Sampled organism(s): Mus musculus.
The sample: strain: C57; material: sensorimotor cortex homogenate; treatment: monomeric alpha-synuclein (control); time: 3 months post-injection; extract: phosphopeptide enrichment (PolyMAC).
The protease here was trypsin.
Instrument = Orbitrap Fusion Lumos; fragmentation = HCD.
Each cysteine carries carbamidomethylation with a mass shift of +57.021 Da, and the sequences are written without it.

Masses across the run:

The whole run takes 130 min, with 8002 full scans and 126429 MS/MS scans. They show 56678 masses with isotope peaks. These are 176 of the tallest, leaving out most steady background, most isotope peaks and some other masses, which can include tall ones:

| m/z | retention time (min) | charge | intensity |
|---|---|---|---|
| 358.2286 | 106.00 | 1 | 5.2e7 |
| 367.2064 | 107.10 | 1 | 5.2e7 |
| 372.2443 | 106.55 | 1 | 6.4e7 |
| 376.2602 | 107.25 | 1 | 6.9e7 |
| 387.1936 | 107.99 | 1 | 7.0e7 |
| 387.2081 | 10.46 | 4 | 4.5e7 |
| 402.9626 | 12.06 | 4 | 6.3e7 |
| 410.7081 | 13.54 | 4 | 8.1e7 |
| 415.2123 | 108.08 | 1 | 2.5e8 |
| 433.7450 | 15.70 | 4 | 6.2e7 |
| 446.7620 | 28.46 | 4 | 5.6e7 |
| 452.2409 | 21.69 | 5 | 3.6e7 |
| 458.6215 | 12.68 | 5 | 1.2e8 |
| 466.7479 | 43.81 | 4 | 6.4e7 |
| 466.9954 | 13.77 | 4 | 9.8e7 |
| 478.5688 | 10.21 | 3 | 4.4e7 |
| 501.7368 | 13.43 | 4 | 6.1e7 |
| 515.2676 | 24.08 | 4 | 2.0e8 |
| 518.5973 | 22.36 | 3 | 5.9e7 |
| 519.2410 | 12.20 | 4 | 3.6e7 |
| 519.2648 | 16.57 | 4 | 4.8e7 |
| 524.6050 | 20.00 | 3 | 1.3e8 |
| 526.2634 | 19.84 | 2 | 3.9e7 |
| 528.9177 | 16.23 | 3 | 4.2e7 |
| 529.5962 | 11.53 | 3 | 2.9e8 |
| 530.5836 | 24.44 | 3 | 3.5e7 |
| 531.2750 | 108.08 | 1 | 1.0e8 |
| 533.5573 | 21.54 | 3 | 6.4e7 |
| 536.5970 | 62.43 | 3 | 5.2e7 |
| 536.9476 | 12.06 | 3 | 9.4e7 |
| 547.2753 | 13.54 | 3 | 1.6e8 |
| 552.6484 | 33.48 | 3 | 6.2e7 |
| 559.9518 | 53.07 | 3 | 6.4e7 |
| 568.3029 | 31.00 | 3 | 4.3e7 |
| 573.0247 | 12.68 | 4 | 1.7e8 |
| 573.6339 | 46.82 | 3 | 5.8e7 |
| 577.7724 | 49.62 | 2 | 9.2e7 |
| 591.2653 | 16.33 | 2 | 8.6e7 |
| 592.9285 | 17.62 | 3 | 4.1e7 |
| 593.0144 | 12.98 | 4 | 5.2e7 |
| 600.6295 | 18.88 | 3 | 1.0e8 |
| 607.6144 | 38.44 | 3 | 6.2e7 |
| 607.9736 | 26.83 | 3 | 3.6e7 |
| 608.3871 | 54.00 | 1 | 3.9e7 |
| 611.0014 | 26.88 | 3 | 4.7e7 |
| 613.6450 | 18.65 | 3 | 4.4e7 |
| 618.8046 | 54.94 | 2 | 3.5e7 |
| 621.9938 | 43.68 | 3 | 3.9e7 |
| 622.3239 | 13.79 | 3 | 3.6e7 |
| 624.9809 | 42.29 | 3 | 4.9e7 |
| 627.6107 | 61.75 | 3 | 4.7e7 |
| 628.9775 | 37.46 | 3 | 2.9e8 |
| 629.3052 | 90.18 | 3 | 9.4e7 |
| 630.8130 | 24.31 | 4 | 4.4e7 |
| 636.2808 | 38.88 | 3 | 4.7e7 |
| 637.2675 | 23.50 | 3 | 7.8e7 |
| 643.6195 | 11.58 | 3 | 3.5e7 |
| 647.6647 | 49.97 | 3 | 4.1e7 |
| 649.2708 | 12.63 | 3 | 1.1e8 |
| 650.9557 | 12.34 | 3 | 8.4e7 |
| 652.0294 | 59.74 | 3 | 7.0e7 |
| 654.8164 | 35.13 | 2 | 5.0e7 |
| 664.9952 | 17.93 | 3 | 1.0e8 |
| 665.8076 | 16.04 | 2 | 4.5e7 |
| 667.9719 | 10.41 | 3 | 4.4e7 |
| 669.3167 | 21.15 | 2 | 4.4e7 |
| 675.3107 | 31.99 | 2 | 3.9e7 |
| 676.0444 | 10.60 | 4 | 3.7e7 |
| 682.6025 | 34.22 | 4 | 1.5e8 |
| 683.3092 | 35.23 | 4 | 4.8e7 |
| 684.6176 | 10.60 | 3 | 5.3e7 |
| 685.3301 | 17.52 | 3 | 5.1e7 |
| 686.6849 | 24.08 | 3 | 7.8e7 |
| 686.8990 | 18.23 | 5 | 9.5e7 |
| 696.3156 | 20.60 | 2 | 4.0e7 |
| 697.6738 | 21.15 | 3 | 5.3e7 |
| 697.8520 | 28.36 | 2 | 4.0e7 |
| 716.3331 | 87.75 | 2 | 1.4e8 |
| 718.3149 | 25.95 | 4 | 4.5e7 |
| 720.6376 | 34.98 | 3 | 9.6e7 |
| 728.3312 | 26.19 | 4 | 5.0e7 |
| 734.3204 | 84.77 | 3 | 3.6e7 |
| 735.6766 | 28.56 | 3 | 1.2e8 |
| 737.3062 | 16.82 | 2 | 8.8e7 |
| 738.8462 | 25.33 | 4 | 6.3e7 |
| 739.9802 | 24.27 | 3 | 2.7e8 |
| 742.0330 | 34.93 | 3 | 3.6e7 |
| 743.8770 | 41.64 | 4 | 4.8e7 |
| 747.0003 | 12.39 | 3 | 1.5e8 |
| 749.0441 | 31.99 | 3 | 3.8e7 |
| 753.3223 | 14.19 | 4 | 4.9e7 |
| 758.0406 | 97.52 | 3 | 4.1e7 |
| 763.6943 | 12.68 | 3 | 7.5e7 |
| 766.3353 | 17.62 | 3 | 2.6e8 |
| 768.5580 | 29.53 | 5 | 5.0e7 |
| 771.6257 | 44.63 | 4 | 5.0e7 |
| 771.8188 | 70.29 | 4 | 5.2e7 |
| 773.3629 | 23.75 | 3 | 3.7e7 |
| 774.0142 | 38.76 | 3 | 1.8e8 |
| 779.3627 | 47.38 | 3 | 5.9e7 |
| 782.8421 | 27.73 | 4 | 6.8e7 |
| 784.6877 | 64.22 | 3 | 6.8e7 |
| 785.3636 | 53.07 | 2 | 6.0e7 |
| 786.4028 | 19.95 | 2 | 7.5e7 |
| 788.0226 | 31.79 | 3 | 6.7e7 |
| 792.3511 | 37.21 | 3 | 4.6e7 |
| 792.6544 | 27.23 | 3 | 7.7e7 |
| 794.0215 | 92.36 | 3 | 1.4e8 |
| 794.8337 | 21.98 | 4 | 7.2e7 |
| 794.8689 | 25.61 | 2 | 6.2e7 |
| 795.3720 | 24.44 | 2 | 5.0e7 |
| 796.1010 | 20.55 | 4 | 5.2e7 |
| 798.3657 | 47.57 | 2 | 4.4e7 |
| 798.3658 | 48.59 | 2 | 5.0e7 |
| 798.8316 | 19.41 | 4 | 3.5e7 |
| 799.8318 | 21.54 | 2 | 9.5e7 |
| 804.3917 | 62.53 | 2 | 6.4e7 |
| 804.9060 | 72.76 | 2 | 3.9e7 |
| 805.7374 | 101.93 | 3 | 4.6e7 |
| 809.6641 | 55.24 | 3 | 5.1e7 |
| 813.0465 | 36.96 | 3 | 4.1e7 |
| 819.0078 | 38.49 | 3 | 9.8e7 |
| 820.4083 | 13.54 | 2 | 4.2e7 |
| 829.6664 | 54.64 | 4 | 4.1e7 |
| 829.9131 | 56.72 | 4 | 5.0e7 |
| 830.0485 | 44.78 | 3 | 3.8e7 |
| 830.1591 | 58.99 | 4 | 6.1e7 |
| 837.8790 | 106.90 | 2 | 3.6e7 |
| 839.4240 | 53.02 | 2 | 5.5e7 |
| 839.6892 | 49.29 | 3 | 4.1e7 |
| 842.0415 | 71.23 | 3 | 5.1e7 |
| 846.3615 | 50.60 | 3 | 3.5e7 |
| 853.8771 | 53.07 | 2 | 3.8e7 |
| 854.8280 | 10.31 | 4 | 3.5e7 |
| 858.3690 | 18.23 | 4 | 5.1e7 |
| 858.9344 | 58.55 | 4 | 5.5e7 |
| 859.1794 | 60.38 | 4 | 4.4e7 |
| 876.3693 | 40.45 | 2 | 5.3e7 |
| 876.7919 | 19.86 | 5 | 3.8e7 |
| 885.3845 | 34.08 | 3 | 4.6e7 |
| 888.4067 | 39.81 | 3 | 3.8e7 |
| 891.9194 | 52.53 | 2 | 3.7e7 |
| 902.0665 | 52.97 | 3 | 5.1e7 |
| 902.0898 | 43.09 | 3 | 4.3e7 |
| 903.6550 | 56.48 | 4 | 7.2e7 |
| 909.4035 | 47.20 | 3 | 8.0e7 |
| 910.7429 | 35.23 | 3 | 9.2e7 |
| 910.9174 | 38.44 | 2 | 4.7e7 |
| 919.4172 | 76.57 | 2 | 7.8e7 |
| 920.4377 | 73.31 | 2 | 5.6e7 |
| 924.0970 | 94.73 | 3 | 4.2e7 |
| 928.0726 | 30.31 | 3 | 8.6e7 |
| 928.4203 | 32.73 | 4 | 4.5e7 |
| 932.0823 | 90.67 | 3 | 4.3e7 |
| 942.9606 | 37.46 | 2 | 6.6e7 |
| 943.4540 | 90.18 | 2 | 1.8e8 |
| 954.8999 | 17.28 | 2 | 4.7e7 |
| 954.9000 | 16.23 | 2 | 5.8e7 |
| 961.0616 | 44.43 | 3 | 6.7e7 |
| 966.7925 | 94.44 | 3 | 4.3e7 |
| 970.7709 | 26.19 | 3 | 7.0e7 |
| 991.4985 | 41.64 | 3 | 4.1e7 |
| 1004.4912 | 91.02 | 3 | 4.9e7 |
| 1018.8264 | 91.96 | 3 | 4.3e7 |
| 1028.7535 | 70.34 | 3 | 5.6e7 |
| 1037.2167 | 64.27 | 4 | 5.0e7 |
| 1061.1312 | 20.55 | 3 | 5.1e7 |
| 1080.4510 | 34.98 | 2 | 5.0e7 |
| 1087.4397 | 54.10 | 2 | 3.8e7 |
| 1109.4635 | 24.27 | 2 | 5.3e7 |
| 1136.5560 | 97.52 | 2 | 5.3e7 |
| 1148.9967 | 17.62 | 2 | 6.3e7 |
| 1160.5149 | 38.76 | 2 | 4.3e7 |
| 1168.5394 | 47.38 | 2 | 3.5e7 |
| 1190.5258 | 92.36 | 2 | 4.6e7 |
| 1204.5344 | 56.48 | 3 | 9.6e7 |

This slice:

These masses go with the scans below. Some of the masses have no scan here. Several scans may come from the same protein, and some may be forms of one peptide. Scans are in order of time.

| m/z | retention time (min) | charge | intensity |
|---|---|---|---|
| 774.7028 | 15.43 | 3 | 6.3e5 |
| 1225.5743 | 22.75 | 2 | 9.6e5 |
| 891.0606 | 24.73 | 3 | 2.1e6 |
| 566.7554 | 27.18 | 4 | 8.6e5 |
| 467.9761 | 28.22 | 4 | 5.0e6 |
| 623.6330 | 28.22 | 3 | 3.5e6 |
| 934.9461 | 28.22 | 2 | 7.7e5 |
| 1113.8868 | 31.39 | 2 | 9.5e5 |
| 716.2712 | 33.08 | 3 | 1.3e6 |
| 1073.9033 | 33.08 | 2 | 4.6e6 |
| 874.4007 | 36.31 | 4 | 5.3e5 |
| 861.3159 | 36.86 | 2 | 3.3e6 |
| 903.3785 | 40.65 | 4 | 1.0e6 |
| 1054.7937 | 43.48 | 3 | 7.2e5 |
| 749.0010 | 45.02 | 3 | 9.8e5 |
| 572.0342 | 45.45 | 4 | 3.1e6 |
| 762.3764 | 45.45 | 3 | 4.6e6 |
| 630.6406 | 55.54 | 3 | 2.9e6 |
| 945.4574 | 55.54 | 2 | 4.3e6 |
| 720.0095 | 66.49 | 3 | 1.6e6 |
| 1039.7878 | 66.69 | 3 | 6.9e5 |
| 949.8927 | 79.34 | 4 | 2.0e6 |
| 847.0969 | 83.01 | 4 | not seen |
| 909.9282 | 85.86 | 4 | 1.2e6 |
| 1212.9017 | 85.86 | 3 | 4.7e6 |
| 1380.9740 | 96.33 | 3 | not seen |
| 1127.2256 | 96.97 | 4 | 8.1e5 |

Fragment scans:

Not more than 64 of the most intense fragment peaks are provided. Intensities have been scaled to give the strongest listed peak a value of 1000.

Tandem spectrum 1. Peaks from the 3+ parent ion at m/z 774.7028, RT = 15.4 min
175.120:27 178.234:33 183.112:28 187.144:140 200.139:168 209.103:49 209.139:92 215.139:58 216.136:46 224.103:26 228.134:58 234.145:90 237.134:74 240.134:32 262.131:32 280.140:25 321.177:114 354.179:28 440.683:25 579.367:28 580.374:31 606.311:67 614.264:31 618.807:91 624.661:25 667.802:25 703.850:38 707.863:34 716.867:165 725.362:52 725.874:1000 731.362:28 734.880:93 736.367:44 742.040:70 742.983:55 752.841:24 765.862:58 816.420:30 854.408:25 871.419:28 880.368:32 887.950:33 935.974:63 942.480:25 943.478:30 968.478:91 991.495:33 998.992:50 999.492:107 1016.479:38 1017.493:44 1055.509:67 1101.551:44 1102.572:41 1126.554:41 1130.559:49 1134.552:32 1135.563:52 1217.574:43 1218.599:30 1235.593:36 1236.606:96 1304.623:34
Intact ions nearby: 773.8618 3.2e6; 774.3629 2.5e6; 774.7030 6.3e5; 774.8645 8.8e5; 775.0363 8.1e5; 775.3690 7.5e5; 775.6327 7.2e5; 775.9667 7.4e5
Best candidate: NLGS(ph)PPKSPTHASPQHTQTEK
Confidence: 70%
Competing matches: NLGSPPKS(ph)PTHASPQHTQTEK 20%
From: Bridge-like lipid transfer protein family member 3B (Bltp3b, A2RSJ4)
Assignments, taking the likeliest candidate: 200.139 = a2+; 228.134 = b2+; 354.179 = b4-H3PO4+; 606.311 = y5+; 725.362 = y6-H2O+; 731.362 = y13++; 742.040 = p-H3PO4+++; 765.862 = y14-H2O++; 854.408 = y7-NH3+; 871.419 = y7+; 935.974 = y17++; 968.478 = y8+; 998.992 = y19-H3PO4++; 999.492 = y19-H3PO4++ M+1; 1055.509 = y9+; 1126.554 = y10+

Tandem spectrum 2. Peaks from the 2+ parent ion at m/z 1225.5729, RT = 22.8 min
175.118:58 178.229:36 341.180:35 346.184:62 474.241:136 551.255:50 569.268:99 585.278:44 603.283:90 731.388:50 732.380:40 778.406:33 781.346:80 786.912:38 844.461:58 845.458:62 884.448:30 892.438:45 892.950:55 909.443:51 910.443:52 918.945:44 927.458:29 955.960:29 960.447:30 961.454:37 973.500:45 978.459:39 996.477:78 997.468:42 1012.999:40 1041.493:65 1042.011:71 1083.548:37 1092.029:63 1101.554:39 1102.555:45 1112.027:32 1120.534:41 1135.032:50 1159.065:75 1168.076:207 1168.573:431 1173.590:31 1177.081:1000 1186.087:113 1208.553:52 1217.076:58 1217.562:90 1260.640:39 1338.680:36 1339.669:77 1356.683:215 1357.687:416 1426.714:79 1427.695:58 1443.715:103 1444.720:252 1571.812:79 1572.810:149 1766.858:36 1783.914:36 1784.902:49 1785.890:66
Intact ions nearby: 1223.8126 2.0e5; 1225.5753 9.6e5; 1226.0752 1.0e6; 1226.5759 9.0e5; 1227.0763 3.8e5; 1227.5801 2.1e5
Best candidate: LGTGGGGS(ph)PDKSPSAQELKEQGNR
Confidence: 80%
Competing matches: LGT(ph)GGGGSPDKSPSAQELKEQGNR 15%
From: E3 ubiquitin-protein ligase CHIP (Stub1, Q9WUD1)
Assignments, taking the likeliest candidate: 175.118 = y1+; 341.180 = int(PDK); 346.184 = y3+; 474.241 = y4+; 569.268 = b8-H3PO4+; 585.278 = y5-H2O+; 603.283 = y5+; 781.346 = b10-H3PO4+; 844.461 = y7+; 845.458 = y7+ M+1; 892.438 = y16++; 909.443 = b11-H3PO4+; 910.443 = b11-H3PO4+ M+1; 973.500 = y8+; 996.477 = b12-H3PO4+; 1083.548 = y9-H2O+; 1101.554 = y9+; 1102.555 = y9+ M+1; 1338.680 = y12-H2O+; 1339.669 = y12-NH3+; 1356.683 = y12+; 1443.715 = y13+; 1571.812 = y14+; 1572.810 = y14+ M+1; 1766.858 = y16-NH3+

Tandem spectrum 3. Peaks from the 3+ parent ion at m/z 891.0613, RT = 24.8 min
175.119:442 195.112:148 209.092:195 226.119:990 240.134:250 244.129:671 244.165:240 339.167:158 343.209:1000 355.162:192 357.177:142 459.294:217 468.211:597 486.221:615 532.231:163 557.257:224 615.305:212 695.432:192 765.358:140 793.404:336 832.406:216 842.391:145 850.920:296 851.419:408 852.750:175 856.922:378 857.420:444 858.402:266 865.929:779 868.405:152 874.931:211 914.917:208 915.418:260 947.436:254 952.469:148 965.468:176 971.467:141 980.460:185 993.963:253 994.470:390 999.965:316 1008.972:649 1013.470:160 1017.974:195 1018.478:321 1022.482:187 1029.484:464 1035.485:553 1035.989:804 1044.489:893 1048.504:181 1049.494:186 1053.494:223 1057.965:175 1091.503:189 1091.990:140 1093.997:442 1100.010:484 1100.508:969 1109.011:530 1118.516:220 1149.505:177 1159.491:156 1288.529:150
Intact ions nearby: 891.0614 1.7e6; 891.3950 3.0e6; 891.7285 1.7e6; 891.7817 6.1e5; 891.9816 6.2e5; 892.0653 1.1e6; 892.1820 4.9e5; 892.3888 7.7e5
Best candidate: (ac)-ADKEAGGGDAGPRETAPT(ph)STYSSPAR
Confidence: 35%
Competing matches: (ac)-ADKEAGGGDAGPRET(ph)APTSTYSSPAR 30%; (ac)-ADKEAGGGDAGPRETAPTSTYSS(ph)PAR 10%; (ac)-ADKEAGGGDAGPRETAPTS(ph)TYSSPAR 5%
From: Heat shock 70 kDa protein 12A (Hspa12a, Q8K0U4), if the peptide is right
Assignments, taking the likeliest candidate: 175.119 = y1+; 226.119 = int(AGP); 339.167 = b3-H2O+; 343.209 = y3+; 357.177 = b3+; 468.211 = b4-H2O+; 486.221 = b4+; 557.257 = b5+; 858.402 = p-H3PO4+++; 865.929 = y17-H3PO4++; 914.917 = y17++; 915.418 = y17++ M+1; 947.436 = b20-H3PO4++; 980.460 = y20-H3PO4++; 1008.972 = y21-H3PO4++; 1044.489 = y22-H3PO4++; 1048.504 = y10-H3PO4+; 1057.965 = y21++; 1109.011 = y23-H3PO4++

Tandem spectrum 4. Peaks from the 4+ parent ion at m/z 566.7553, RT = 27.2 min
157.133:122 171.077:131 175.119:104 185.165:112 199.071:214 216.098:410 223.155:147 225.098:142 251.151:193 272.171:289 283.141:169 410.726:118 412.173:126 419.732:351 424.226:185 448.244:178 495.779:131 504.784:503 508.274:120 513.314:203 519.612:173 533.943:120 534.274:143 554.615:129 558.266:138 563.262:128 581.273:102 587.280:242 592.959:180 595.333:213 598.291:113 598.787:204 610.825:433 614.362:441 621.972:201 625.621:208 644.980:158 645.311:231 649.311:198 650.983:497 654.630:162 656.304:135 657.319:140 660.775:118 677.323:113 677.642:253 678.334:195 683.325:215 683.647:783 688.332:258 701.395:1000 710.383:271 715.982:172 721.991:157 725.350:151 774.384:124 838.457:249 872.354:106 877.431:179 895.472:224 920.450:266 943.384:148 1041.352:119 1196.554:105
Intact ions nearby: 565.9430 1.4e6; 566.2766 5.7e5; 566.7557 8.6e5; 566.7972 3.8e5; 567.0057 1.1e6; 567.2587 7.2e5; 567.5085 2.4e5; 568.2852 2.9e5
Best candidate: TNSSDSERS(ph)PDLGHSTQIPR
Confidence: 40%
Competing matches: TNSS(ph)DSERSPDLGHSTQIPR 25%; TNSSDS(ph)ERSPDLGHSTQIPR 15%; TNS(ph)SDSERSPDLGHSTQIPR 15%
From: Phosphofurin acidic cluster sorting protein 1 (Pacs1, Q8K212)
Assignments, taking the likeliest candidate: 175.119 = y1+; 199.071 = b2-NH3+; 216.098 = b2+; 225.098 = int(HS); 272.171 = y2+; 410.726 = y7-H2O++; 419.732 = y7++; 448.244 = y8++; 495.779 = y9-H2O++; 504.784 = y9++; 513.314 = y4+; 558.266 = y14+++; 587.280 = y15+++; 610.825 = y11++; 614.362 = y5+; 625.621 = y16+++; 654.630 = y17+++; 683.647 = y18+++; 701.395 = y6+; 838.457 = y7+; 895.472 = y8+

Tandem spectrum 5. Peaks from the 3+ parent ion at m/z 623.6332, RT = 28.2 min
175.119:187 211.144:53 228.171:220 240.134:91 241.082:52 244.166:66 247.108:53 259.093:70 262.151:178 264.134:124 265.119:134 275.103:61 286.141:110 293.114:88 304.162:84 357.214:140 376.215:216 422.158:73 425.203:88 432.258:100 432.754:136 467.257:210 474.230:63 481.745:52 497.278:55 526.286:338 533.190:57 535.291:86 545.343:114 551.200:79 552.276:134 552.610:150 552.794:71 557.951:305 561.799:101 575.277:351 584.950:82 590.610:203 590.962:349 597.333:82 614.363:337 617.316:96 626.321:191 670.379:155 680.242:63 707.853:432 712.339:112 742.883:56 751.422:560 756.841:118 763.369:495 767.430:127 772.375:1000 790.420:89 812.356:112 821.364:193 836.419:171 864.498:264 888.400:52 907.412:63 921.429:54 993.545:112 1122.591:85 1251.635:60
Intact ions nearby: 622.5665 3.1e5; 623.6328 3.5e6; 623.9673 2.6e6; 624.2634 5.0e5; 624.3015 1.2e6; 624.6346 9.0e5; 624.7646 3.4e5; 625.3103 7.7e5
Best candidate: VKEYEEEIHS(ph)LKER
Confidence: 99%
From: Ras/Rap GTPase-activating protein SynGAP (Syngap1, F6SEU4)
Assignments: 175.119 = y1+; 211.144 = b2-NH3+; 228.171 = b2+; 241.082 = int(EE-H2O); 259.093 = int(EE); 265.119 = int(EY-CO); 275.103 = int(EY-H2O); 293.114 = int(EY); 304.162 = y2+; 357.214 = b3+; 376.215 = y6-H3PO4++; 422.158 = int(EYE); 425.203 = y6++; 432.258 = y3+; 432.754 = y7-H3PO4++; 481.745 = y7++; 497.278 = y8-H3PO4++; 545.343 = y4+; 551.200 = int(EYEE); 561.799 = y9-H3PO4++; 590.610 = y13+++; 614.363 = y5-H3PO4+; 626.321 = y10-H3PO4++; 707.853 = y11-H3PO4++; 712.339 = y5+; 751.422 = y6-H3PO4+; 756.841 = y11++; 772.375 = y12-H3PO4++; 812.356 = y12-H2O++; 821.364 = y12++; 836.419 = y13-H3PO4++; 864.498 = y7-H3PO4+; 907.412 = b7+; 993.545 = y8-H3PO4+; 1122.591 = y9-H3PO4+; 1251.635 = y10-H3PO4+

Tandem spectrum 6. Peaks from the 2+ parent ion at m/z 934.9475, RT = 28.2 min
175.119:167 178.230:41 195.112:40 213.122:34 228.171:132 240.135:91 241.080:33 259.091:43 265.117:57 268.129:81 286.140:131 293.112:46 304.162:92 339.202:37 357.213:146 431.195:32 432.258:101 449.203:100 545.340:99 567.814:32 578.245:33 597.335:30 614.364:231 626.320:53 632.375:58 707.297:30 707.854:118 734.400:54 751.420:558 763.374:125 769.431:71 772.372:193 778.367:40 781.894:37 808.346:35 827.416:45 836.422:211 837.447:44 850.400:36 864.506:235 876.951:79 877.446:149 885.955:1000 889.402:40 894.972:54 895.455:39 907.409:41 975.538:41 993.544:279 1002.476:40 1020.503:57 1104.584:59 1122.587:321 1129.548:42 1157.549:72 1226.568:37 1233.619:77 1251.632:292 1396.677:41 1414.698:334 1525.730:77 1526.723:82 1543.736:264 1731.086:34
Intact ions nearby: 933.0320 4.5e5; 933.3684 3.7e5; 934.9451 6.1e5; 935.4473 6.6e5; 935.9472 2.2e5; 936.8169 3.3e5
Same neutral mass as scan 5, in a different charge state and at about the same time. Shared peaks include scan 5's b2+, b3+, b7+, y1+, y2+, y3+ and y4+.
Best candidate: VKEYEEEIHS(ph)LKER
Confidence: 99%
From: Ras/Rap GTPase-activating protein SynGAP (Syngap1, F6SEU4)
Assignments: 175.119 = y1+; 228.171 = b2+; 241.080 = int(EE-H2O); 259.091 = int(EE); 265.117 = int(EY-CO); 293.112 = int(EY); 304.162 = y2+; 339.202 = b3-H2O+; 357.213 = b3+; 432.258 = y3+; 545.340 = y4+; 614.364 = y5-H3PO4+; 626.320 = y10-H3PO4++; 707.854 = y11-H3PO4++; 751.420 = y6-H3PO4+; 772.372 = y12-H3PO4++; 778.367 = b6+; 836.422 = y13-H3PO4++; 864.506 = y7-H3PO4+; 885.955 = p-H3PO4++; 889.402 = b7-H2O+; 907.409 = b7+; 993.544 = y8-H3PO4+; 1002.476 = b8-H2O+; 1020.503 = b8+; 1122.587 = y9-H3PO4+; 1129.548 = a9+; 1157.549 = b9+; 1226.568 = b10-H3PO4+; 1251.632 = y10-H3PO4+; 1414.698 = y11-H3PO4+; 1543.736 = y12-H3PO4+

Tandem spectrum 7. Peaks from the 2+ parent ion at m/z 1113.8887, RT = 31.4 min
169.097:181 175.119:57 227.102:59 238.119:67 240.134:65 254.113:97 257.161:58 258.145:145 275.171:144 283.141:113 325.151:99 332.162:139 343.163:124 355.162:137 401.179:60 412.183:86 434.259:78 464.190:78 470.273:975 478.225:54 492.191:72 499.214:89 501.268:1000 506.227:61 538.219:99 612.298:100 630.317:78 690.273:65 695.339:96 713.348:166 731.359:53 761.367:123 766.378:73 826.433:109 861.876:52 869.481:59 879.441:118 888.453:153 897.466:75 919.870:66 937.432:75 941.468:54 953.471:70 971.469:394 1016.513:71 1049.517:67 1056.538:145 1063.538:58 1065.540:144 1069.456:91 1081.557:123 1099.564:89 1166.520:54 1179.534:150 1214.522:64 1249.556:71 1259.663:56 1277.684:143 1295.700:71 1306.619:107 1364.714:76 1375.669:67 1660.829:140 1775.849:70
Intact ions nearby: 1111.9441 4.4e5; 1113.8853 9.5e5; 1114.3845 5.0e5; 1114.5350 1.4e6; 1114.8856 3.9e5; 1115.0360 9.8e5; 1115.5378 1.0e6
Best candidate: SSPAYCT(ph)S(ph)SSDIT(ph)EPEQK
Confidence: 15%
Competing matches: SSPAYCTS(ph)S(ph)SDIT(ph)EPEQK 15%; SSPAYCTS(ph)SS(ph)DIT(ph)EPEQK 10%; SSPAYCT(ph)SS(ph)SDIT(ph)EPEQK 10%
From: Ras/Rap GTPase-activating protein SynGAP (Syngap1, F6SEU4), if the peptide is right
Assignments, taking the likeliest candidate: 254.113 = b3-H2O+; 257.161 = y2-H2O+; 258.145 = y2-NH3+; 275.171 = y2+; 325.151 = b4-H2O+; 332.162 = int(PAY); 343.163 = b4+; 355.162 = int(PEQ); 492.191 = int(PAYC); 501.268 = y4+; 506.227 = b5+; 612.298 = y5-H2O+; 630.317 = y5+; 713.348 = y6-H3PO4+; 826.433 = y7-H3PO4+; 941.468 = y8-H3PO4+

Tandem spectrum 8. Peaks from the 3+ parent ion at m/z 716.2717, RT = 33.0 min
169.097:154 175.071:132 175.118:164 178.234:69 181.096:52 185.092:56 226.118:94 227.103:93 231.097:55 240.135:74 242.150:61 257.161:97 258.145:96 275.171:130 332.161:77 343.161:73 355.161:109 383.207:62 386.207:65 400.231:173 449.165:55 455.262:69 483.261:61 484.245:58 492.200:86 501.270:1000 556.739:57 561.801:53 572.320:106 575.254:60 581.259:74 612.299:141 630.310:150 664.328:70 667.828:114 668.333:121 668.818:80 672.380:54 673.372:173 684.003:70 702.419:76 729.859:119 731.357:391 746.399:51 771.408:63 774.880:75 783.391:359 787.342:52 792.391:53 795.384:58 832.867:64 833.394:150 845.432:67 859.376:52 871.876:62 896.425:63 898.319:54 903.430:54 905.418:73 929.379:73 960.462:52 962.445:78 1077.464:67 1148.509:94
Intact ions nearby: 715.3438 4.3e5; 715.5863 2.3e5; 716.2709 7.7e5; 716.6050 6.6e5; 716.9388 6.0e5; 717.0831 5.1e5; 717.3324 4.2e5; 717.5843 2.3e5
Best candidate: SSPAYCTS(ph)SS(ph)DITEPEQK
Confidence: 15%
Competing matches: SSPAYCTS(ph)S(ph)SDITEPEQK 15%; SSPAYCTSS(ph)S(ph)DITEPEQK 15%; SSPAYCT(ph)SSS(ph)DITEPEQK 10%
From: Ras/Rap GTPase-activating protein SynGAP (Syngap1, F6SEU4), if the peptide is right
Assignments, taking the likeliest candidate: 175.071 = b2+; 257.161 = y2-H2O+; 258.145 = y2-NH3+; 275.171 = y2+; 332.161 = int(PAY); 343.161 = b4+; 355.161 = int(PEQ); 386.207 = y3-H2O+; 483.261 = y4-H2O+; 484.245 = y4-NH3+; 501.270 = y4+; 612.299 = y5-H2O+; 630.310 = y5+; 731.357 = y6+

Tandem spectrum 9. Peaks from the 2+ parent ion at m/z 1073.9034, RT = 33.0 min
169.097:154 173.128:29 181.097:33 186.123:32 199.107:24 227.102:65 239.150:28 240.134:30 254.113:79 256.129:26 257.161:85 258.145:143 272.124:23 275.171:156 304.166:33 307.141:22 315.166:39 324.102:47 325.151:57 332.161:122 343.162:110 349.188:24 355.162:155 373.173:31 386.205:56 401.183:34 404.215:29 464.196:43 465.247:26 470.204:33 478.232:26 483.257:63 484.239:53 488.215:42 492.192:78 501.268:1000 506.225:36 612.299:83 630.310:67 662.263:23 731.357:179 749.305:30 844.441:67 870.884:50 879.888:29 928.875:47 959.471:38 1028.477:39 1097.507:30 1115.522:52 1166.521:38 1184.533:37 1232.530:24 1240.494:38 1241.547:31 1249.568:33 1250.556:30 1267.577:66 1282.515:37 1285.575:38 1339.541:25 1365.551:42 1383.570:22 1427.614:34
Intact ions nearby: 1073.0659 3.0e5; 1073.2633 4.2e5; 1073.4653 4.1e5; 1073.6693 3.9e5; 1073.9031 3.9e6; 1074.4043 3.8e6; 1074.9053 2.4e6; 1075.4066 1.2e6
Best candidate: SSPAYCTS(ph)SS(ph)DITEPEQK
Confidence: 45%
Competing matches: SSPAYCTS(ph)S(ph)SDITEPEQK 30%; SSPAYCT(ph)SSS(ph)DITEPEQK 10%; SSPAYCT(ph)SS(ph)SDITEPEQK 5%
From: Ras/Rap GTPase-activating protein SynGAP (Syngap1, F6SEU4)
Assignments, taking the likeliest candidate: 169.097 = int(PA); 199.107 = int(EP-CO); 227.102 = int(EP); 254.113 = b3-H2O+; 256.129 = int(SPA); 257.161 = y2-H2O+; 258.145 = y2-NH3+; 272.124 = b3+; 275.171 = y2+; 315.166 = a4+; 324.102 = int(YC); 325.151 = b4-H2O+; 332.161 = int(PAY); 343.162 = b4+; 355.162 = int(PEQ); 386.205 = y3-H2O+; 404.215 = y3+; 478.232 = a5+; 483.257 = y4-H2O+; 484.239 = y4-NH3+; 488.215 = b5-H2O+; 492.192 = int(PAYC); 501.268 = y4+; 506.225 = b5+; 612.299 = y5-H2O+; 630.310 = y5+; 731.357 = y6+; 844.441 = y7+; 959.471 = y8+; 1115.522 = y10-H3PO4+; 1282.515 = y11-H3PO4+; 1383.570 = y12-H3PO4+

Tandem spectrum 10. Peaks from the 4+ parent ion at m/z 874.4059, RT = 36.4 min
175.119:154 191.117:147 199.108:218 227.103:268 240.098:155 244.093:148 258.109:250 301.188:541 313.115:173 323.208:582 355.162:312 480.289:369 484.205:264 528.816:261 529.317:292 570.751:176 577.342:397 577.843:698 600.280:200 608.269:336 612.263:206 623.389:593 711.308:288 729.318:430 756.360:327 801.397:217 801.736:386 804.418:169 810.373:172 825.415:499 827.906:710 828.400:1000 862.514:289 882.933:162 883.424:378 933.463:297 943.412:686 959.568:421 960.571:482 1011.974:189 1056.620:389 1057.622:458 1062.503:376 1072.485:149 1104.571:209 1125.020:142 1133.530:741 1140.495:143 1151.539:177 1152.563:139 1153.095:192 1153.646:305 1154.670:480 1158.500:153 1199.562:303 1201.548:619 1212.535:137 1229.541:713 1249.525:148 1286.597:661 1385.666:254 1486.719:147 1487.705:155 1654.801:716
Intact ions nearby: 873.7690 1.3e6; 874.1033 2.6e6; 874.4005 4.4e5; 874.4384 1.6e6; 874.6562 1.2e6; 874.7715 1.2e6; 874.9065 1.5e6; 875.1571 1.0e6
Best candidate: EQRGEEVDQSAPEQEQPATVSHEEEQASTIR
Confidence: 99%
From: Band 4.1-like protein 3 (Epb41l3, Q9WV92)
Assignments: 175.119 = y1+; 199.108 = int(PE-CO); 227.103 = int(PE); 240.098 = b2-H2O+; 244.093 = int(DQ); 258.109 = b2+; 355.162 = int(PEQ); 484.205 = int(PEQE); 529.317 = y5-H2O+; 570.751 = b10-H2O++; 600.280 = b5+; 612.263 = int(PEQEQ); 711.308 = b6-H2O+; 729.318 = b6+; 804.418 = y7+; 810.373 = b7-H2O+; 827.906 = y15++; 828.400 = y15++ M+1; 882.933 = y16-H2O++; 883.424 = y16-NH3++; 933.463 = y8+; 943.412 = b8+; 1011.974 = y18-NH3++; 1062.503 = y9+; 1125.020 = y20-NH3++; 1133.530 = y20++; 1140.495 = b10-H2O+; 1158.500 = b10+; 1199.562 = y10+; 1201.548 = a11+; 1229.541 = b11+; 1286.597 = y11+; 1385.666 = y12+; 1486.719 = y13+; 1654.801 = y15+

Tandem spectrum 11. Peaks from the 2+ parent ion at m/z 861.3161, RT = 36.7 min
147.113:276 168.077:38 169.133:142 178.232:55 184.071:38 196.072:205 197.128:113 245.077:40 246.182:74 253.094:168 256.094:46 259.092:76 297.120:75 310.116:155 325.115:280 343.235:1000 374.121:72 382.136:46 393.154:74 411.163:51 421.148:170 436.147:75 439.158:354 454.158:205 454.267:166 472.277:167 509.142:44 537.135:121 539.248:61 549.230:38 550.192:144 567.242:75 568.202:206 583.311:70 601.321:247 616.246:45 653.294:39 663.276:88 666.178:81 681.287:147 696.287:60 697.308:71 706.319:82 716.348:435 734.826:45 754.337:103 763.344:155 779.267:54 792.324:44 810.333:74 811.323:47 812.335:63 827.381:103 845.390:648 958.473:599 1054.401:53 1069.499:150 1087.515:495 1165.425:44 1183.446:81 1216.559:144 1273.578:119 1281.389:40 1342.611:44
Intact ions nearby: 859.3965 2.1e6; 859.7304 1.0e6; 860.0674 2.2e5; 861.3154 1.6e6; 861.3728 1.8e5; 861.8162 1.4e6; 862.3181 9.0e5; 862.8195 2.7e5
Best candidate: GGS(ph)S(ph)GEELEDEEPVK
Confidence: 99%
From: Hepatoma-derived growth factor-related protein 2 (Hdgfl2, Q3UMU9)
Assignments: 147.113 = y1+; 169.133 = int(PV-CO); 184.071 = b3-H3PO4+; 197.128 = int(PV); 245.077 = int(ED); 246.182 = y2+; 259.092 = int(EE); 343.235 = y3+; 374.121 = int(EDE); 454.267 = y4-H2O+; 472.277 = y4+; 537.135 = b6-H3PO4+; 583.311 = y5-H2O+; 601.321 = y5+; 666.178 = b7-H3PO4+; 716.348 = y6+; 779.267 = b8-H3PO4+; 812.335 = p-H3PO4++; 827.381 = y7-H2O+; 845.390 = y7+; 958.473 = y8+; 1069.499 = y9-H2O+; 1087.515 = y9+; 1216.559 = y10+; 1273.578 = y11+; 1342.611 = y12-H3PO4+

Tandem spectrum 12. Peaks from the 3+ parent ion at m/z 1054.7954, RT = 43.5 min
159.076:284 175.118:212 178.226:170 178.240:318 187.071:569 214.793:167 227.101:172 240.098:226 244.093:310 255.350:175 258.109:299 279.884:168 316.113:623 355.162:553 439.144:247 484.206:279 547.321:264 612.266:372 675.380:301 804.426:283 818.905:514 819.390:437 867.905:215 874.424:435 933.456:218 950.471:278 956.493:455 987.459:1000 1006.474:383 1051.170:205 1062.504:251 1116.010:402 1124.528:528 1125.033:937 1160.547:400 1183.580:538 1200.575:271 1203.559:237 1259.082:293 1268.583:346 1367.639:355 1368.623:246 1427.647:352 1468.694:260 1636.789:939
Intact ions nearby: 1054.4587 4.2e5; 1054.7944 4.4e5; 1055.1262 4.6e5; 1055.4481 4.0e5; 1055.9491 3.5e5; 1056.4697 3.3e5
Best candidate: GEEVDQSAPEQEQPATVS(ph)HEEEQASTIR picked at isotope +1
Confidence: 98%
From: Band 4.1-like protein 3 (Epb41l3, Q9WV92)
Assignments: 159.076 = a2+; 175.118 = y1+; 187.071 = b2+; 316.113 = b3+; 355.162 = int(PEQ); 484.206 = int(PEQE); 547.321 = y5+; 612.266 = int(PEQEQ); 675.380 = y6+; 804.426 = y7+; 818.905 = y15-H3PO4++; 867.905 = y15++; 933.456 = y8+; 1062.504 = y9+; 1124.528 = y20-H3PO4++; 1125.033 = y20-H3PO4++ M+1; 1203.559 = y22-H3PO4++; 1268.583 = y11-H3PO4+; 1367.639 = y12-H3PO4+; 1468.694 = y13-H3PO4+; 1636.789 = y15-H3PO4+

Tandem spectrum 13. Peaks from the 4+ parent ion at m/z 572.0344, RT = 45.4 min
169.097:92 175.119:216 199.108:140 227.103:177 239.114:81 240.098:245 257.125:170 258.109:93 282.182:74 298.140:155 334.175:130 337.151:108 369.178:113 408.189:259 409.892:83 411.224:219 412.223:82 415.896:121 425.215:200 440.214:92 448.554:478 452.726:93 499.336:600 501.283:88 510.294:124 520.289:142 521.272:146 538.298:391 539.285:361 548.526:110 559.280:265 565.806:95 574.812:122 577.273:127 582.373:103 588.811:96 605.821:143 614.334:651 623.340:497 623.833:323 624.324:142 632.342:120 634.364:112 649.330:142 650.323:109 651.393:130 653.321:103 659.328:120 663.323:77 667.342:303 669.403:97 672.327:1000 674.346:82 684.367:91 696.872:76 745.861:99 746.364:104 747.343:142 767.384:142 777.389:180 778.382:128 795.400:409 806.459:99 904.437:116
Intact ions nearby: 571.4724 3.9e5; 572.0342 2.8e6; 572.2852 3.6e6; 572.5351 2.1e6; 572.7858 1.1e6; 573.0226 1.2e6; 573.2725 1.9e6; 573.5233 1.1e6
Best candidate: QQPALEQFPEAAAHST(ph)PVKR
Confidence: 95%
Competing matches: QQPALEQFPEAAAHS(ph)TPVKR 5%
From: Band 4.1-like protein 3 (Epb41l3, Q9WV92)
Assignments, taking the likeliest candidate: 169.097 = int(PA); 175.119 = y1+; 199.108 = int(PE-CO); 227.103 = int(PE); 239.114 = b2-H2O+; 240.098 = b2-NH3+; 257.125 = b2+; 258.109 = int(EQ); 282.182 = int(PAL); 298.140 = int(PEA); 337.151 = b3-NH3+; 369.178 = int(PEAA); 408.189 = b4-NH3+; 411.224 = int(PALE); 425.215 = b4+; 440.214 = int(PEAAA); 448.554 = y12+++; 452.726 = y7++; 499.336 = y4+; 510.294 = y10-H3PO4++; 520.289 = b5-H2O+; 521.272 = b5-NH3+; 538.298 = b5+; 539.285 = int(PALEQ); 559.280 = y10++; 574.812 = y11-H3PO4++; 577.273 = int(PEAAAH); 582.373 = y5-H3PO4+; 623.340 = y12-H3PO4++; 649.330 = b6-H2O+; 663.323 = y5-NH3+; 667.342 = b6+; 669.403 = y6-H3PO4+; 672.327 = y12++; 696.872 = y13-H3PO4++; 745.861 = y13++; 746.364 = y13++ M+1; 767.384 = y6+; 777.389 = b7-H2O+; 795.400 = b7+; 806.459 = y7-H3PO4+; 904.437 = y7+

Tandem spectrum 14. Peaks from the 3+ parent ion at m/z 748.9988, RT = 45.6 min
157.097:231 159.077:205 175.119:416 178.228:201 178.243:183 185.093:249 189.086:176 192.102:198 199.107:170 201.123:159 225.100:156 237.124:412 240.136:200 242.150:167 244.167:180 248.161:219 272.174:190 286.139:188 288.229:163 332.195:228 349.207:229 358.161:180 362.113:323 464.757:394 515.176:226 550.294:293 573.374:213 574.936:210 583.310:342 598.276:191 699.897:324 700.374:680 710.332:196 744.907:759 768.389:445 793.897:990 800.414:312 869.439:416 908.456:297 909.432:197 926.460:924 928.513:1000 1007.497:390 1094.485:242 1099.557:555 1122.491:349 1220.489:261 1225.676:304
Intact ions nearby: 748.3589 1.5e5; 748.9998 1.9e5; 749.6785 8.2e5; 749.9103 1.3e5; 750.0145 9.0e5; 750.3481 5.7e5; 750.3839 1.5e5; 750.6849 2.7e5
Best candidate: YT(ph)MSRSLDGEVGTGQYATTK
Confidence: 45%
Competing matches: YTMS(ph)RSLDGEVGTGQYATTK 30%; YTMSRS(ph)LDGEVGTGQYATTK 15%
From: a variant or close relative of Band 4.1-like protein 3 (Epb41l3, Q9WV92)
Assignments, taking the likeliest candidate: 248.161 = y2+; 286.139 = int(LDG); 349.207 = y3+; 583.310 = y5+; 768.389 = y7+; 869.439 = y8+; 908.456 = y9-H2O+; 909.432 = y9-NH3+; 926.460 = y9+; 1122.491 = b10-H3PO4+

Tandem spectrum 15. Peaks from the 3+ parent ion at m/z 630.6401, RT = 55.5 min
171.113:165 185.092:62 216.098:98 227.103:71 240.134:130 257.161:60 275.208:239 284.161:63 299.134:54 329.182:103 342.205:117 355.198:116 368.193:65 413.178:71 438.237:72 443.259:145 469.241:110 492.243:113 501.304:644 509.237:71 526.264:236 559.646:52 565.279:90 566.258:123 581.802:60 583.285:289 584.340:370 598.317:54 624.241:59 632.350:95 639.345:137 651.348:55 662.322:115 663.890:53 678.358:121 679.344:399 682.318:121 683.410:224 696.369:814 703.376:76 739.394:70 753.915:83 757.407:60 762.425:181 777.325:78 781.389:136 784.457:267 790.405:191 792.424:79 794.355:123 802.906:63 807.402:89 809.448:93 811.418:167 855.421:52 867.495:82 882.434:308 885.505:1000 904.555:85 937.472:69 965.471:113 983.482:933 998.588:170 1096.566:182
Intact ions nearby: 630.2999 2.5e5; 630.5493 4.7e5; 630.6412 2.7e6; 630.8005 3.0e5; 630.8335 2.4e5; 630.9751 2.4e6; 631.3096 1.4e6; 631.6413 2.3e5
Best candidate: GIS(ph)QTNLITTVT(ph)PEKK
Confidence: 90%
Competing matches: GISQT(ph)NLITTVT(ph)PEKK 5%
From: Band 4.1-like protein 3 (Epb41l3, Q9WV92)
Assignments, taking the likeliest candidate: 171.113 = b2+; 216.098 = int(TN); 227.103 = int(PE); 240.134 = b3-H3PO4+; 275.208 = y2+; 329.182 = int(TNL); 342.205 = y6-H3PO4++; 355.198 = int(PEK); 368.193 = b4-H3PO4+; 443.259 = y8-H3PO4++; 469.241 = b5-H3PO4+; 492.243 = y8++; 501.304 = y4+; 583.285 = b6-H3PO4+; 584.340 = y5-H3PO4+; 663.890 = y12-H3PO4++; 682.318 = y5+; 683.410 = y6-H3PO4+; 696.369 = b7-H3PO4+; 777.325 = b7-NH3+; 781.389 = y6+; 784.457 = y7-H3PO4+; 809.448 = b8-H3PO4+; 811.418 = y14-H3PO4++; 882.434 = y7+; 885.505 = y8-H3PO4+; 965.471 = y8-H2O+; 983.482 = y8+; 998.588 = y9-H3PO4+; 1096.566 = y9+

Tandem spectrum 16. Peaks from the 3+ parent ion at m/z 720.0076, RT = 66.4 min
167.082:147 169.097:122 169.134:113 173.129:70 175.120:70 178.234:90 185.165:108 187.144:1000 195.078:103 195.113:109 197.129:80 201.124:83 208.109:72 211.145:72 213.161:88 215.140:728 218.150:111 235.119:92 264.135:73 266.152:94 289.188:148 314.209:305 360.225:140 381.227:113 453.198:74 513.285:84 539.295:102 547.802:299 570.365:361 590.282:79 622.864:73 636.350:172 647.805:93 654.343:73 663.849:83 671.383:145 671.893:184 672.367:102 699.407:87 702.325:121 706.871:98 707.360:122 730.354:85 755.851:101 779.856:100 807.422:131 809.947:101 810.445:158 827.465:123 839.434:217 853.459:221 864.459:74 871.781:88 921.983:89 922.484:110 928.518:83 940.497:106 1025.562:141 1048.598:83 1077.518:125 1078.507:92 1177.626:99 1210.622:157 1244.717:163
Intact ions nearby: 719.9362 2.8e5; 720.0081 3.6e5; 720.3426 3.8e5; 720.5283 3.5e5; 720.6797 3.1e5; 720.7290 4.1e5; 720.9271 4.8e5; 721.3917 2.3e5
Best candidate: TLVLSSS(ph)PTS(ph)PTQEPLAAAK
Confidence: 70%
Competing matches: TLVLSS(ph)SPTS(ph)PTQEPLAAAK 5%; TLVLS(ph)SSPTS(ph)PTQEPLAAAK 5%
From: Rab-3A-interacting protein (Rab3ip, Q68EF0), if the peptide is right
Assignments, taking the likeliest candidate: 185.165 = int(LV-CO); 187.144 = a2+; 197.129 = b2-H2O+; 201.124 = y2-NH3+; 211.145 = int(PL); 213.161 = int(LV); 215.140 = b2+; 218.150 = y2+; 289.188 = y3+; 314.209 = b3+; 360.225 = y4+; 513.285 = y10++; 547.802 = y11-H3PO4++; 570.365 = y6+; 699.407 = y7+; 730.354 = y14-H3PO4++; 810.445 = y8-NH3+; 827.465 = y8+; 928.518 = y9+; 1025.562 = y10+

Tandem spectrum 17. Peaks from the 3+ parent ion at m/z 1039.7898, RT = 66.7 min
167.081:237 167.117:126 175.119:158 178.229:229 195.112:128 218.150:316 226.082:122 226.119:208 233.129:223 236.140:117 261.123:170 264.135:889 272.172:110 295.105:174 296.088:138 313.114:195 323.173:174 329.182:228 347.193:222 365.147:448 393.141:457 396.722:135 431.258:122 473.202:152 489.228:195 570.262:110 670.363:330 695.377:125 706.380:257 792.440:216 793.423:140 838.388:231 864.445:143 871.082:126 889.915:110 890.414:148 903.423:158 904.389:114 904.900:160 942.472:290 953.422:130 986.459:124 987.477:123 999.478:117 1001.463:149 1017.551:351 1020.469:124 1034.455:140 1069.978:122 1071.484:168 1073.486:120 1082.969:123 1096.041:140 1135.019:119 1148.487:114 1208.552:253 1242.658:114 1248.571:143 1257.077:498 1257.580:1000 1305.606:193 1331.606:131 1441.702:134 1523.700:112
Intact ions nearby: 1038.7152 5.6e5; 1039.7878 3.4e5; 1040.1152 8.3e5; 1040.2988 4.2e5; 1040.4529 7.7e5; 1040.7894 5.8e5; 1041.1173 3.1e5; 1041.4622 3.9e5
Best candidate: QDS(ph)PPPPYDTYPRPPSMSCASPYVEAK
Confidence: 90%
From: Connector enhancer of kinase suppressor of ras 2 (Cnksr2, Q80YA9)
Assignments: 218.150 = y2+; 226.082 = b2-H2O+; 313.114 = b3-H3PO4+; 329.182 = y3-H2O+; 347.193 = y3+; 473.202 = int(PPYD); 706.380 = y6+; 864.445 = y8+; 1069.978 = y19-NH3++; 1208.552 = y21++; 1248.571 = y22-NH3++; 1257.077 = y22++; 1257.580 = y22++ M+1; 1305.606 = y23++; 1523.700 = y14+

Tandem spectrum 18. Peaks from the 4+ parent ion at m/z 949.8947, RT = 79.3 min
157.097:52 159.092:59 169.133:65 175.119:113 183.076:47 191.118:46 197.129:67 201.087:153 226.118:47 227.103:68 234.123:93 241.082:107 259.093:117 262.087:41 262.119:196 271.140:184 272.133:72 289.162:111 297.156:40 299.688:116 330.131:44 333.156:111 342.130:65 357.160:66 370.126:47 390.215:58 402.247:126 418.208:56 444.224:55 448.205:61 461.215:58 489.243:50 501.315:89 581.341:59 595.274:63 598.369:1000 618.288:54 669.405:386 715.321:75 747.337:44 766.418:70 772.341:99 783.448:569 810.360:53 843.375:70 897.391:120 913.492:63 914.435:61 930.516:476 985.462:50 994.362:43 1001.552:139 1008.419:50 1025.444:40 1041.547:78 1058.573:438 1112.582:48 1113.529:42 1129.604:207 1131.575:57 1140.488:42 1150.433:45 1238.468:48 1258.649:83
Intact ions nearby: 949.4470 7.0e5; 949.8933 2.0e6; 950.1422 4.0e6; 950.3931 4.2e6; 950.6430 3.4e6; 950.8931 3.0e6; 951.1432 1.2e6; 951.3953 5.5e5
Best candidate: GVNFAEEPMRS(ph)DS(ph)ENGEEEEAAEAGAFNAPVINR
Confidence: 99%
From: cAMP-dependent protein kinase type II-beta regulatory subunit (Prkar2b, P31324)
Assignments: 157.097 = b2+; 169.133 = int(PV-CO); 175.119 = y1+; 183.076 = int(AE-H2O); 197.129 = int(PV); 201.087 = int(AE); 227.103 = int(EP); 234.123 = int(NF-CO); 241.082 = int(EE-H2O); 259.093 = int(EE); 262.119 = int(NF); 271.140 = b3+; 272.133 = y2-NH3+; 289.162 = y2+; 299.688 = y5++; 330.131 = int(AEE); 333.156 = int(NFA); 390.215 = a4+; 402.247 = y3+; 418.208 = b4+; 489.243 = b5+; 501.315 = y4+; 581.341 = y5-NH3+; 598.369 = y5+; 618.288 = b6+; 669.405 = y6+; 747.337 = b7+; 766.418 = y7-NH3+; 783.448 = y7+; 913.492 = y8-NH3+; 930.516 = y8+; 1001.552 = y9+; 1041.547 = y10-NH3+; 1058.573 = y10+; 1112.582 = y11-NH3+; 1129.604 = y11+; 1258.649 = y12+

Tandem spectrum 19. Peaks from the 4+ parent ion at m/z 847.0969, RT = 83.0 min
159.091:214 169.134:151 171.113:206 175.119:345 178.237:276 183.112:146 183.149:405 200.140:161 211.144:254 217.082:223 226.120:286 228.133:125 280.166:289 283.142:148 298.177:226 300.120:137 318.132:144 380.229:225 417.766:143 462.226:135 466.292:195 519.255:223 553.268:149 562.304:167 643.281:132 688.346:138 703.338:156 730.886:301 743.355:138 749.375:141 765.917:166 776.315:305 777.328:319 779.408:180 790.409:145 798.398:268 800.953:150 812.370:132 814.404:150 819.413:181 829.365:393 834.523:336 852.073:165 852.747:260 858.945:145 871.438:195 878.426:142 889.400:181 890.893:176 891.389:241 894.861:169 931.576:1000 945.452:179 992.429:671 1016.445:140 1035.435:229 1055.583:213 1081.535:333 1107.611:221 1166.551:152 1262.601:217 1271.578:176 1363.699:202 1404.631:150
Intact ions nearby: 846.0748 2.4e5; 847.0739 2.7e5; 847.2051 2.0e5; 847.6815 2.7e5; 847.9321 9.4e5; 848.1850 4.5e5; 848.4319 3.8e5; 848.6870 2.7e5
Best candidate: HFTEQWYPVT(ph)LPTGS(ph)GGSGGMGSGGGGGSGGGSGGK
Confidence: 15%
Competing matches: HFTEQWYPVT(ph)LPTGSGGS(ph)GGMGSGGGGGSGGGSGGK 15%; HFTEQWYPVT(ph)LPT(ph)GSGGSGGMGSGGGGGSGGGSGGK 10%; HFTEQWYPVTLPTGS(ph)GGS(ph)GGMGSGGGGGSGGGSGGK 5%
From: Ras/Rap GTPase-activating protein SynGAP (Syngap1, F6SEU4), if the peptide is right
Assignments, taking the likeliest candidate: 159.091 = imm(W); 462.226 = y6+; 519.255 = y7+; 643.281 = b5+; 829.365 = b6+; 891.389 = y13+; 992.429 = b7+; 1035.435 = y15+; 1271.578 = b10-H3PO4+

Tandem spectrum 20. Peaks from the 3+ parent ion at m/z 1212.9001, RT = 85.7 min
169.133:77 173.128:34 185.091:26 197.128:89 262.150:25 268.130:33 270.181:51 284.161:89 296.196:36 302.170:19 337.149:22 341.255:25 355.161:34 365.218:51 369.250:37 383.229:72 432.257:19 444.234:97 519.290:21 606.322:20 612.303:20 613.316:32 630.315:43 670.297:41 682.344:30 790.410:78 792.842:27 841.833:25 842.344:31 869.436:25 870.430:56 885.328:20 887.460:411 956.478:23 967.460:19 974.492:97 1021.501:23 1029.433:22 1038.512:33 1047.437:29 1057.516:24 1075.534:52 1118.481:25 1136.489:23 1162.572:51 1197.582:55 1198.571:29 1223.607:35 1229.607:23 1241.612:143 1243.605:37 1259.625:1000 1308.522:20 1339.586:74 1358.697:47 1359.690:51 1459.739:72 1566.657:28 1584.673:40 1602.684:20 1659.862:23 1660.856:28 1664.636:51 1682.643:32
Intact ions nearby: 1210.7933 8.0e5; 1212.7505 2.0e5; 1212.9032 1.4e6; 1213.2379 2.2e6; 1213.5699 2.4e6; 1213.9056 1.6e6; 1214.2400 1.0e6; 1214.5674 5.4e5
Best candidate: VGLVEDS(ph)PSTAGDGDDSPVVSLTVPSTSPPSSSGLSR
Confidence: 85%
Competing matches: VGLVEDSPS(ph)TAGDGDDSPVVSLTVPSTSPPSSSGLSR 10%
From: Phosphofurin acidic cluster sorting protein 1 (Pacs1, Q8K212)
Assignments, taking the likeliest candidate: 169.133 = int(PV-CO); 185.091 = int(PS); 197.128 = int(PV); 262.150 = y2+; 270.181 = b3+; 284.161 = int(SPV); 296.196 = int(PVV); 302.170 = int(SLT); 341.255 = a4+; 369.250 = b4+; 383.229 = int(SPVV); 432.257 = y4+; 444.234 = y9++; 519.290 = y5+; 606.322 = y6+; 613.316 = b6+; 630.315 = y13++; 682.344 = b7-H3PO4+; 790.410 = y8+; 870.430 = y9-NH3+; 887.460 = y9+; 956.478 = y10-H2O+; 974.492 = y10+; 1038.512 = b11-H3PO4+; 1047.437 = b10-H2O+; 1075.534 = y11+; 1118.481 = b11-H2O+; 1136.489 = b11+; 1162.572 = y12+; 1241.612 = y13-H2O+; 1259.625 = y13+; 1358.697 = y14+; 1359.690 = y14+ M+1; 1459.739 = y15+; 1584.673 = b17-H3PO4+; 1659.862 = y17+; 1660.856 = y17+ M+1; 1664.636 = b17-H2O+; 1682.643 = b17+

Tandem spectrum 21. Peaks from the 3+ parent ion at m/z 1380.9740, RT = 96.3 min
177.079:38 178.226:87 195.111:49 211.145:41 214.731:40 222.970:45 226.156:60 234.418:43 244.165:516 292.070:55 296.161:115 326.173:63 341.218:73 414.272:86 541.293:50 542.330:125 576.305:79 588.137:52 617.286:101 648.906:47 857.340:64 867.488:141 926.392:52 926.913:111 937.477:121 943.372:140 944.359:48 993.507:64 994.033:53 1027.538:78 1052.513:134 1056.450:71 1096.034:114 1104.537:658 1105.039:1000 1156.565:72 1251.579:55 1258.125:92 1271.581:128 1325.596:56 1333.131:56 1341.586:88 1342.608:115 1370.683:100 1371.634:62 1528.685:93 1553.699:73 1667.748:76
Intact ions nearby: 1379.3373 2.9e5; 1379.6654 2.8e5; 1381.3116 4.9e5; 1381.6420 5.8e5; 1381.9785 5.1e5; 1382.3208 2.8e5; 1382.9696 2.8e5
Best candidate: ASNS(ph)LISGLSQDEEDPPLPPTPMNSLVDECPLDQGLPK
Confidence: 35%
Competing matches: ASNSLIS(ph)GLSQDEEDPPLPPTPMNSLVDECPLDQGLPK 30%; AS(ph)NSLISGLSQDEEDPPLPPTPMNSLVDECPLDQGLPK 10%; ASNSLISGLS(ph)QDEEDPPLPPTPMNSLVDECPLDQGLPK 10%
From: Exopolyphosphatase PRUNE1 (Prune1, Q8BIW1)
Assignments, taking the likeliest candidate: 226.156 = y2-H2O+; 244.165 = y2+; 296.161 = int(PPT); 326.173 = int(PLD); 414.272 = y4+; 542.330 = y5+; 867.488 = y8+; 1027.538 = y9+; 1096.034 = y20-NH3++; 1104.537 = y20++; 1105.039 = y20++ M+1; 1156.565 = y10+; 1258.125 = y23++; 1271.581 = y11+; 1370.683 = y12+; 1371.634 = y25-NH3++; 1528.685 = b15-H3PO4+

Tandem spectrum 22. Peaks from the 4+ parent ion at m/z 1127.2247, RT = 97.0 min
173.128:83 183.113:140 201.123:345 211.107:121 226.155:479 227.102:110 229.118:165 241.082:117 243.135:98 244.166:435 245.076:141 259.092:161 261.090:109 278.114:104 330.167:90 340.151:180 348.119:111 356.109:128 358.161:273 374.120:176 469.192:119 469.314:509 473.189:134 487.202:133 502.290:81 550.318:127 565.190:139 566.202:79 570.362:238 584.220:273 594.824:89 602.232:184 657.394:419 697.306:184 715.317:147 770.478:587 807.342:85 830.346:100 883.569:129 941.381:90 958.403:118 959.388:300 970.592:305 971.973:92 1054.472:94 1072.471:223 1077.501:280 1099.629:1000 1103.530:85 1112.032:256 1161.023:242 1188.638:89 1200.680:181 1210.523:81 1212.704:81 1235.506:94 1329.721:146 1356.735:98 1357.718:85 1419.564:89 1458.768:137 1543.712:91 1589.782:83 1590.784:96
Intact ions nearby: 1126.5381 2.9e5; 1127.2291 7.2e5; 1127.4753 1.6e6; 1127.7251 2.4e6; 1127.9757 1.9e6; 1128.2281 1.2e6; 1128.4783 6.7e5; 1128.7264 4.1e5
Best candidate: EVEEDLDELYDSLEMYNPS(ph)DS(ph)GPEMEETESILSTPKPK
Confidence: 65%
Competing matches: EVEEDLDELYDS(ph)LEMYNPSDS(ph)GPEMEETESILSTPKPK 10%; EVEEDLDELYDS(ph)LEMYNPS(ph)DSGPEMEETESILSTPKPK 5%
From: Phosphofurin acidic cluster sorting protein 1 (Pacs1, Q8K212), if the peptide is right
Assignments, taking the likeliest candidate: 201.123 = a2+; 211.107 = b2-H2O+; 226.155 = y2-H2O+; 227.102 = int(PE); 229.118 = b2+; 241.082 = int(EE-H2O); 243.135 = int(EL); 244.166 = y2+; 245.076 = int(ED); 259.092 = int(EE); 261.090 = int(EM); 278.114 = int(YN); 330.167 = a3+; 340.151 = b3-H2O+; 356.109 = int(EED-H2O); 358.161 = b3+; 374.120 = int(EED); 469.192 = b4-H2O+; 469.314 = y4+; 473.189 = int(VEED); 487.202 = b4+; 550.318 = y10++; 570.362 = y5+; 584.220 = b5-H2O+; 602.232 = b5+; 657.394 = y6+; 697.306 = b6-H2O+; 715.317 = b6+; 770.478 = y7+; 830.346 = b7+; 883.569 = y8+; 941.381 = b8-H2O+; 959.388 = b8+; 970.592 = y9+; 1054.472 = b9-H2O+; 1072.471 = b9+; 1099.629 = y10+; 1161.023 = y21-H3PO4++; 1200.680 = y11+; 1329.721 = y12+; 1419.564 = b12-H2O+; 1458.768 = y13+

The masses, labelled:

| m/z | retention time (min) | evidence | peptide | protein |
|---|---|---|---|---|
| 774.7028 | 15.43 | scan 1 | NLGS(ph)PPKSPTHASPQHTQTEK (site uncertain) | Bltp3b |
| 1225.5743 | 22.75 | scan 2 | LGTGGGGS(ph)PDKSPSAQELKEQGNR (site uncertain) | Stub1 |
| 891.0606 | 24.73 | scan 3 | (ac)-ADKEAGGGDAGPRETAPT(ph)STYSSPAR (only a guess) | Hspa12a, if the peptide is right |
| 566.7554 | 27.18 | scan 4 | TNSSDSERS(ph)PDLGHSTQIPR (site uncertain) | Pacs1 |
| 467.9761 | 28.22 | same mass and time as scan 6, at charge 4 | VKEYEEEIHS(ph)LKER | Syngap1 |
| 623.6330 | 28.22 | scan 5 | VKEYEEEIHS(ph)LKER | Syngap1 |
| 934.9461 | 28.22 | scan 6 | VKEYEEEIHS(ph)LKER | Syngap1 |
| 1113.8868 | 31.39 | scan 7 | SSPAYCT(ph)S(ph)SSDIT(ph)EPEQK (only a guess) | Syngap1, if the peptide is right |
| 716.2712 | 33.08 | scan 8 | SSPAYCTS(ph)SS(ph)DITEPEQK (only a guess) | Syngap1, if the peptide is right |
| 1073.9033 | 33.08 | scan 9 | SSPAYCTS(ph)SS(ph)DITEPEQK (site uncertain) | Syngap1 |
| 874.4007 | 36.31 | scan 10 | EQRGEEVDQSAPEQEQPATVSHEEEQASTIR | Epb41l3 |
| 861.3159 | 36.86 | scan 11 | GGS(ph)S(ph)GEELEDEEPVK | Hdgfl2 |
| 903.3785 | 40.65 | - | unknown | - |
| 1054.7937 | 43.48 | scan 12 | GEEVDQSAPEQEQPATVS(ph)HEEEQASTIR picked at isotope +1 | Epb41l3 |
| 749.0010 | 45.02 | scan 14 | YT(ph)MSRSLDGEVGTGQYATTK (site uncertain) | a variant or close relative of Epb41l3 |
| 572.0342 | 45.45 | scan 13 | QQPALEQFPEAAAHST(ph)PVKR (site uncertain) | Epb41l3 |
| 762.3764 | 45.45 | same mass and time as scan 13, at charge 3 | QQPALEQFPEAAAHST(ph)PVKR (site uncertain) | Epb41l3 |
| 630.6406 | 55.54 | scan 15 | GIS(ph)QTNLITTVT(ph)PEKK (site uncertain) | Epb41l3 |
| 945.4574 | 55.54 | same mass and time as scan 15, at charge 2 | GIS(ph)QTNLITTVT(ph)PEKK (site uncertain) | Epb41l3 |
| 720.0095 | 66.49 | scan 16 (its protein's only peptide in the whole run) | TLVLSSS(ph)PTS(ph)PTQEPLAAAK (uncertain) | Rab3ip, if the peptide is right (rests on one peptide) |
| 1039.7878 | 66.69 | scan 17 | QDS(ph)PPPPYDTYPRPPSMSCASPYVEAK | Cnksr2 |
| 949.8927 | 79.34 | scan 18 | GVNFAEEPMRS(ph)DS(ph)ENGEEEEAAEAGAFNAPVINR | Prkar2b |
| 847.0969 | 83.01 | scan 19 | HFTEQWYPVT(ph)LPTGS(ph)GGSGGMGSGGGGGSGGGSGGK (only a guess) | Syngap1, if the peptide is right |
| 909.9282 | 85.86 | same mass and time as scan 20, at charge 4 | VGLVEDS(ph)PSTAGDGDDSPVVSLTVPSTSPPSSSGLSR (site uncertain) | Pacs1 |
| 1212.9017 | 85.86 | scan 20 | VGLVEDS(ph)PSTAGDGDDSPVVSLTVPSTSPPSSSGLSR (site uncertain) | Pacs1 |
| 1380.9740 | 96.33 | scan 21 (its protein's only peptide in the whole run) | ASNS(ph)LISGLSQDEEDPPLPPTPMNSLVDECPLDQGLPK (site uncertain) | Prune1 (rests on one peptide) |
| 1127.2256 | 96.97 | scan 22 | EVEEDLDELYDSLEMYNPS(ph)DS(ph)GPEMEETESILSTPKPK (uncertain) | Pacs1, if the peptide is right |

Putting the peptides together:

- Scans 4 and 20: 2 peptides of Phosphofurin acidic cluster sorting protein 1 (Pacs1, Q8K212). These scans cover residues 524-543 and 752-788 of its 961 residues. Scan 22 may belong here too.
- Scans 5, 6 and 9: 2 peptides of Ras/Rap GTPase-activating protein SynGAP (Syngap1, F6SEU4). These scans cover residues 816-833 and 1192-1205 of its 1340 residues. Scans 7, 8 and 19 may belong here too.
- Scans 10, 12, 13, 14 and 15: 5 peptides of Band 4.1-like protein 3 (Epb41l3, Q9WV92) or of its close relatives.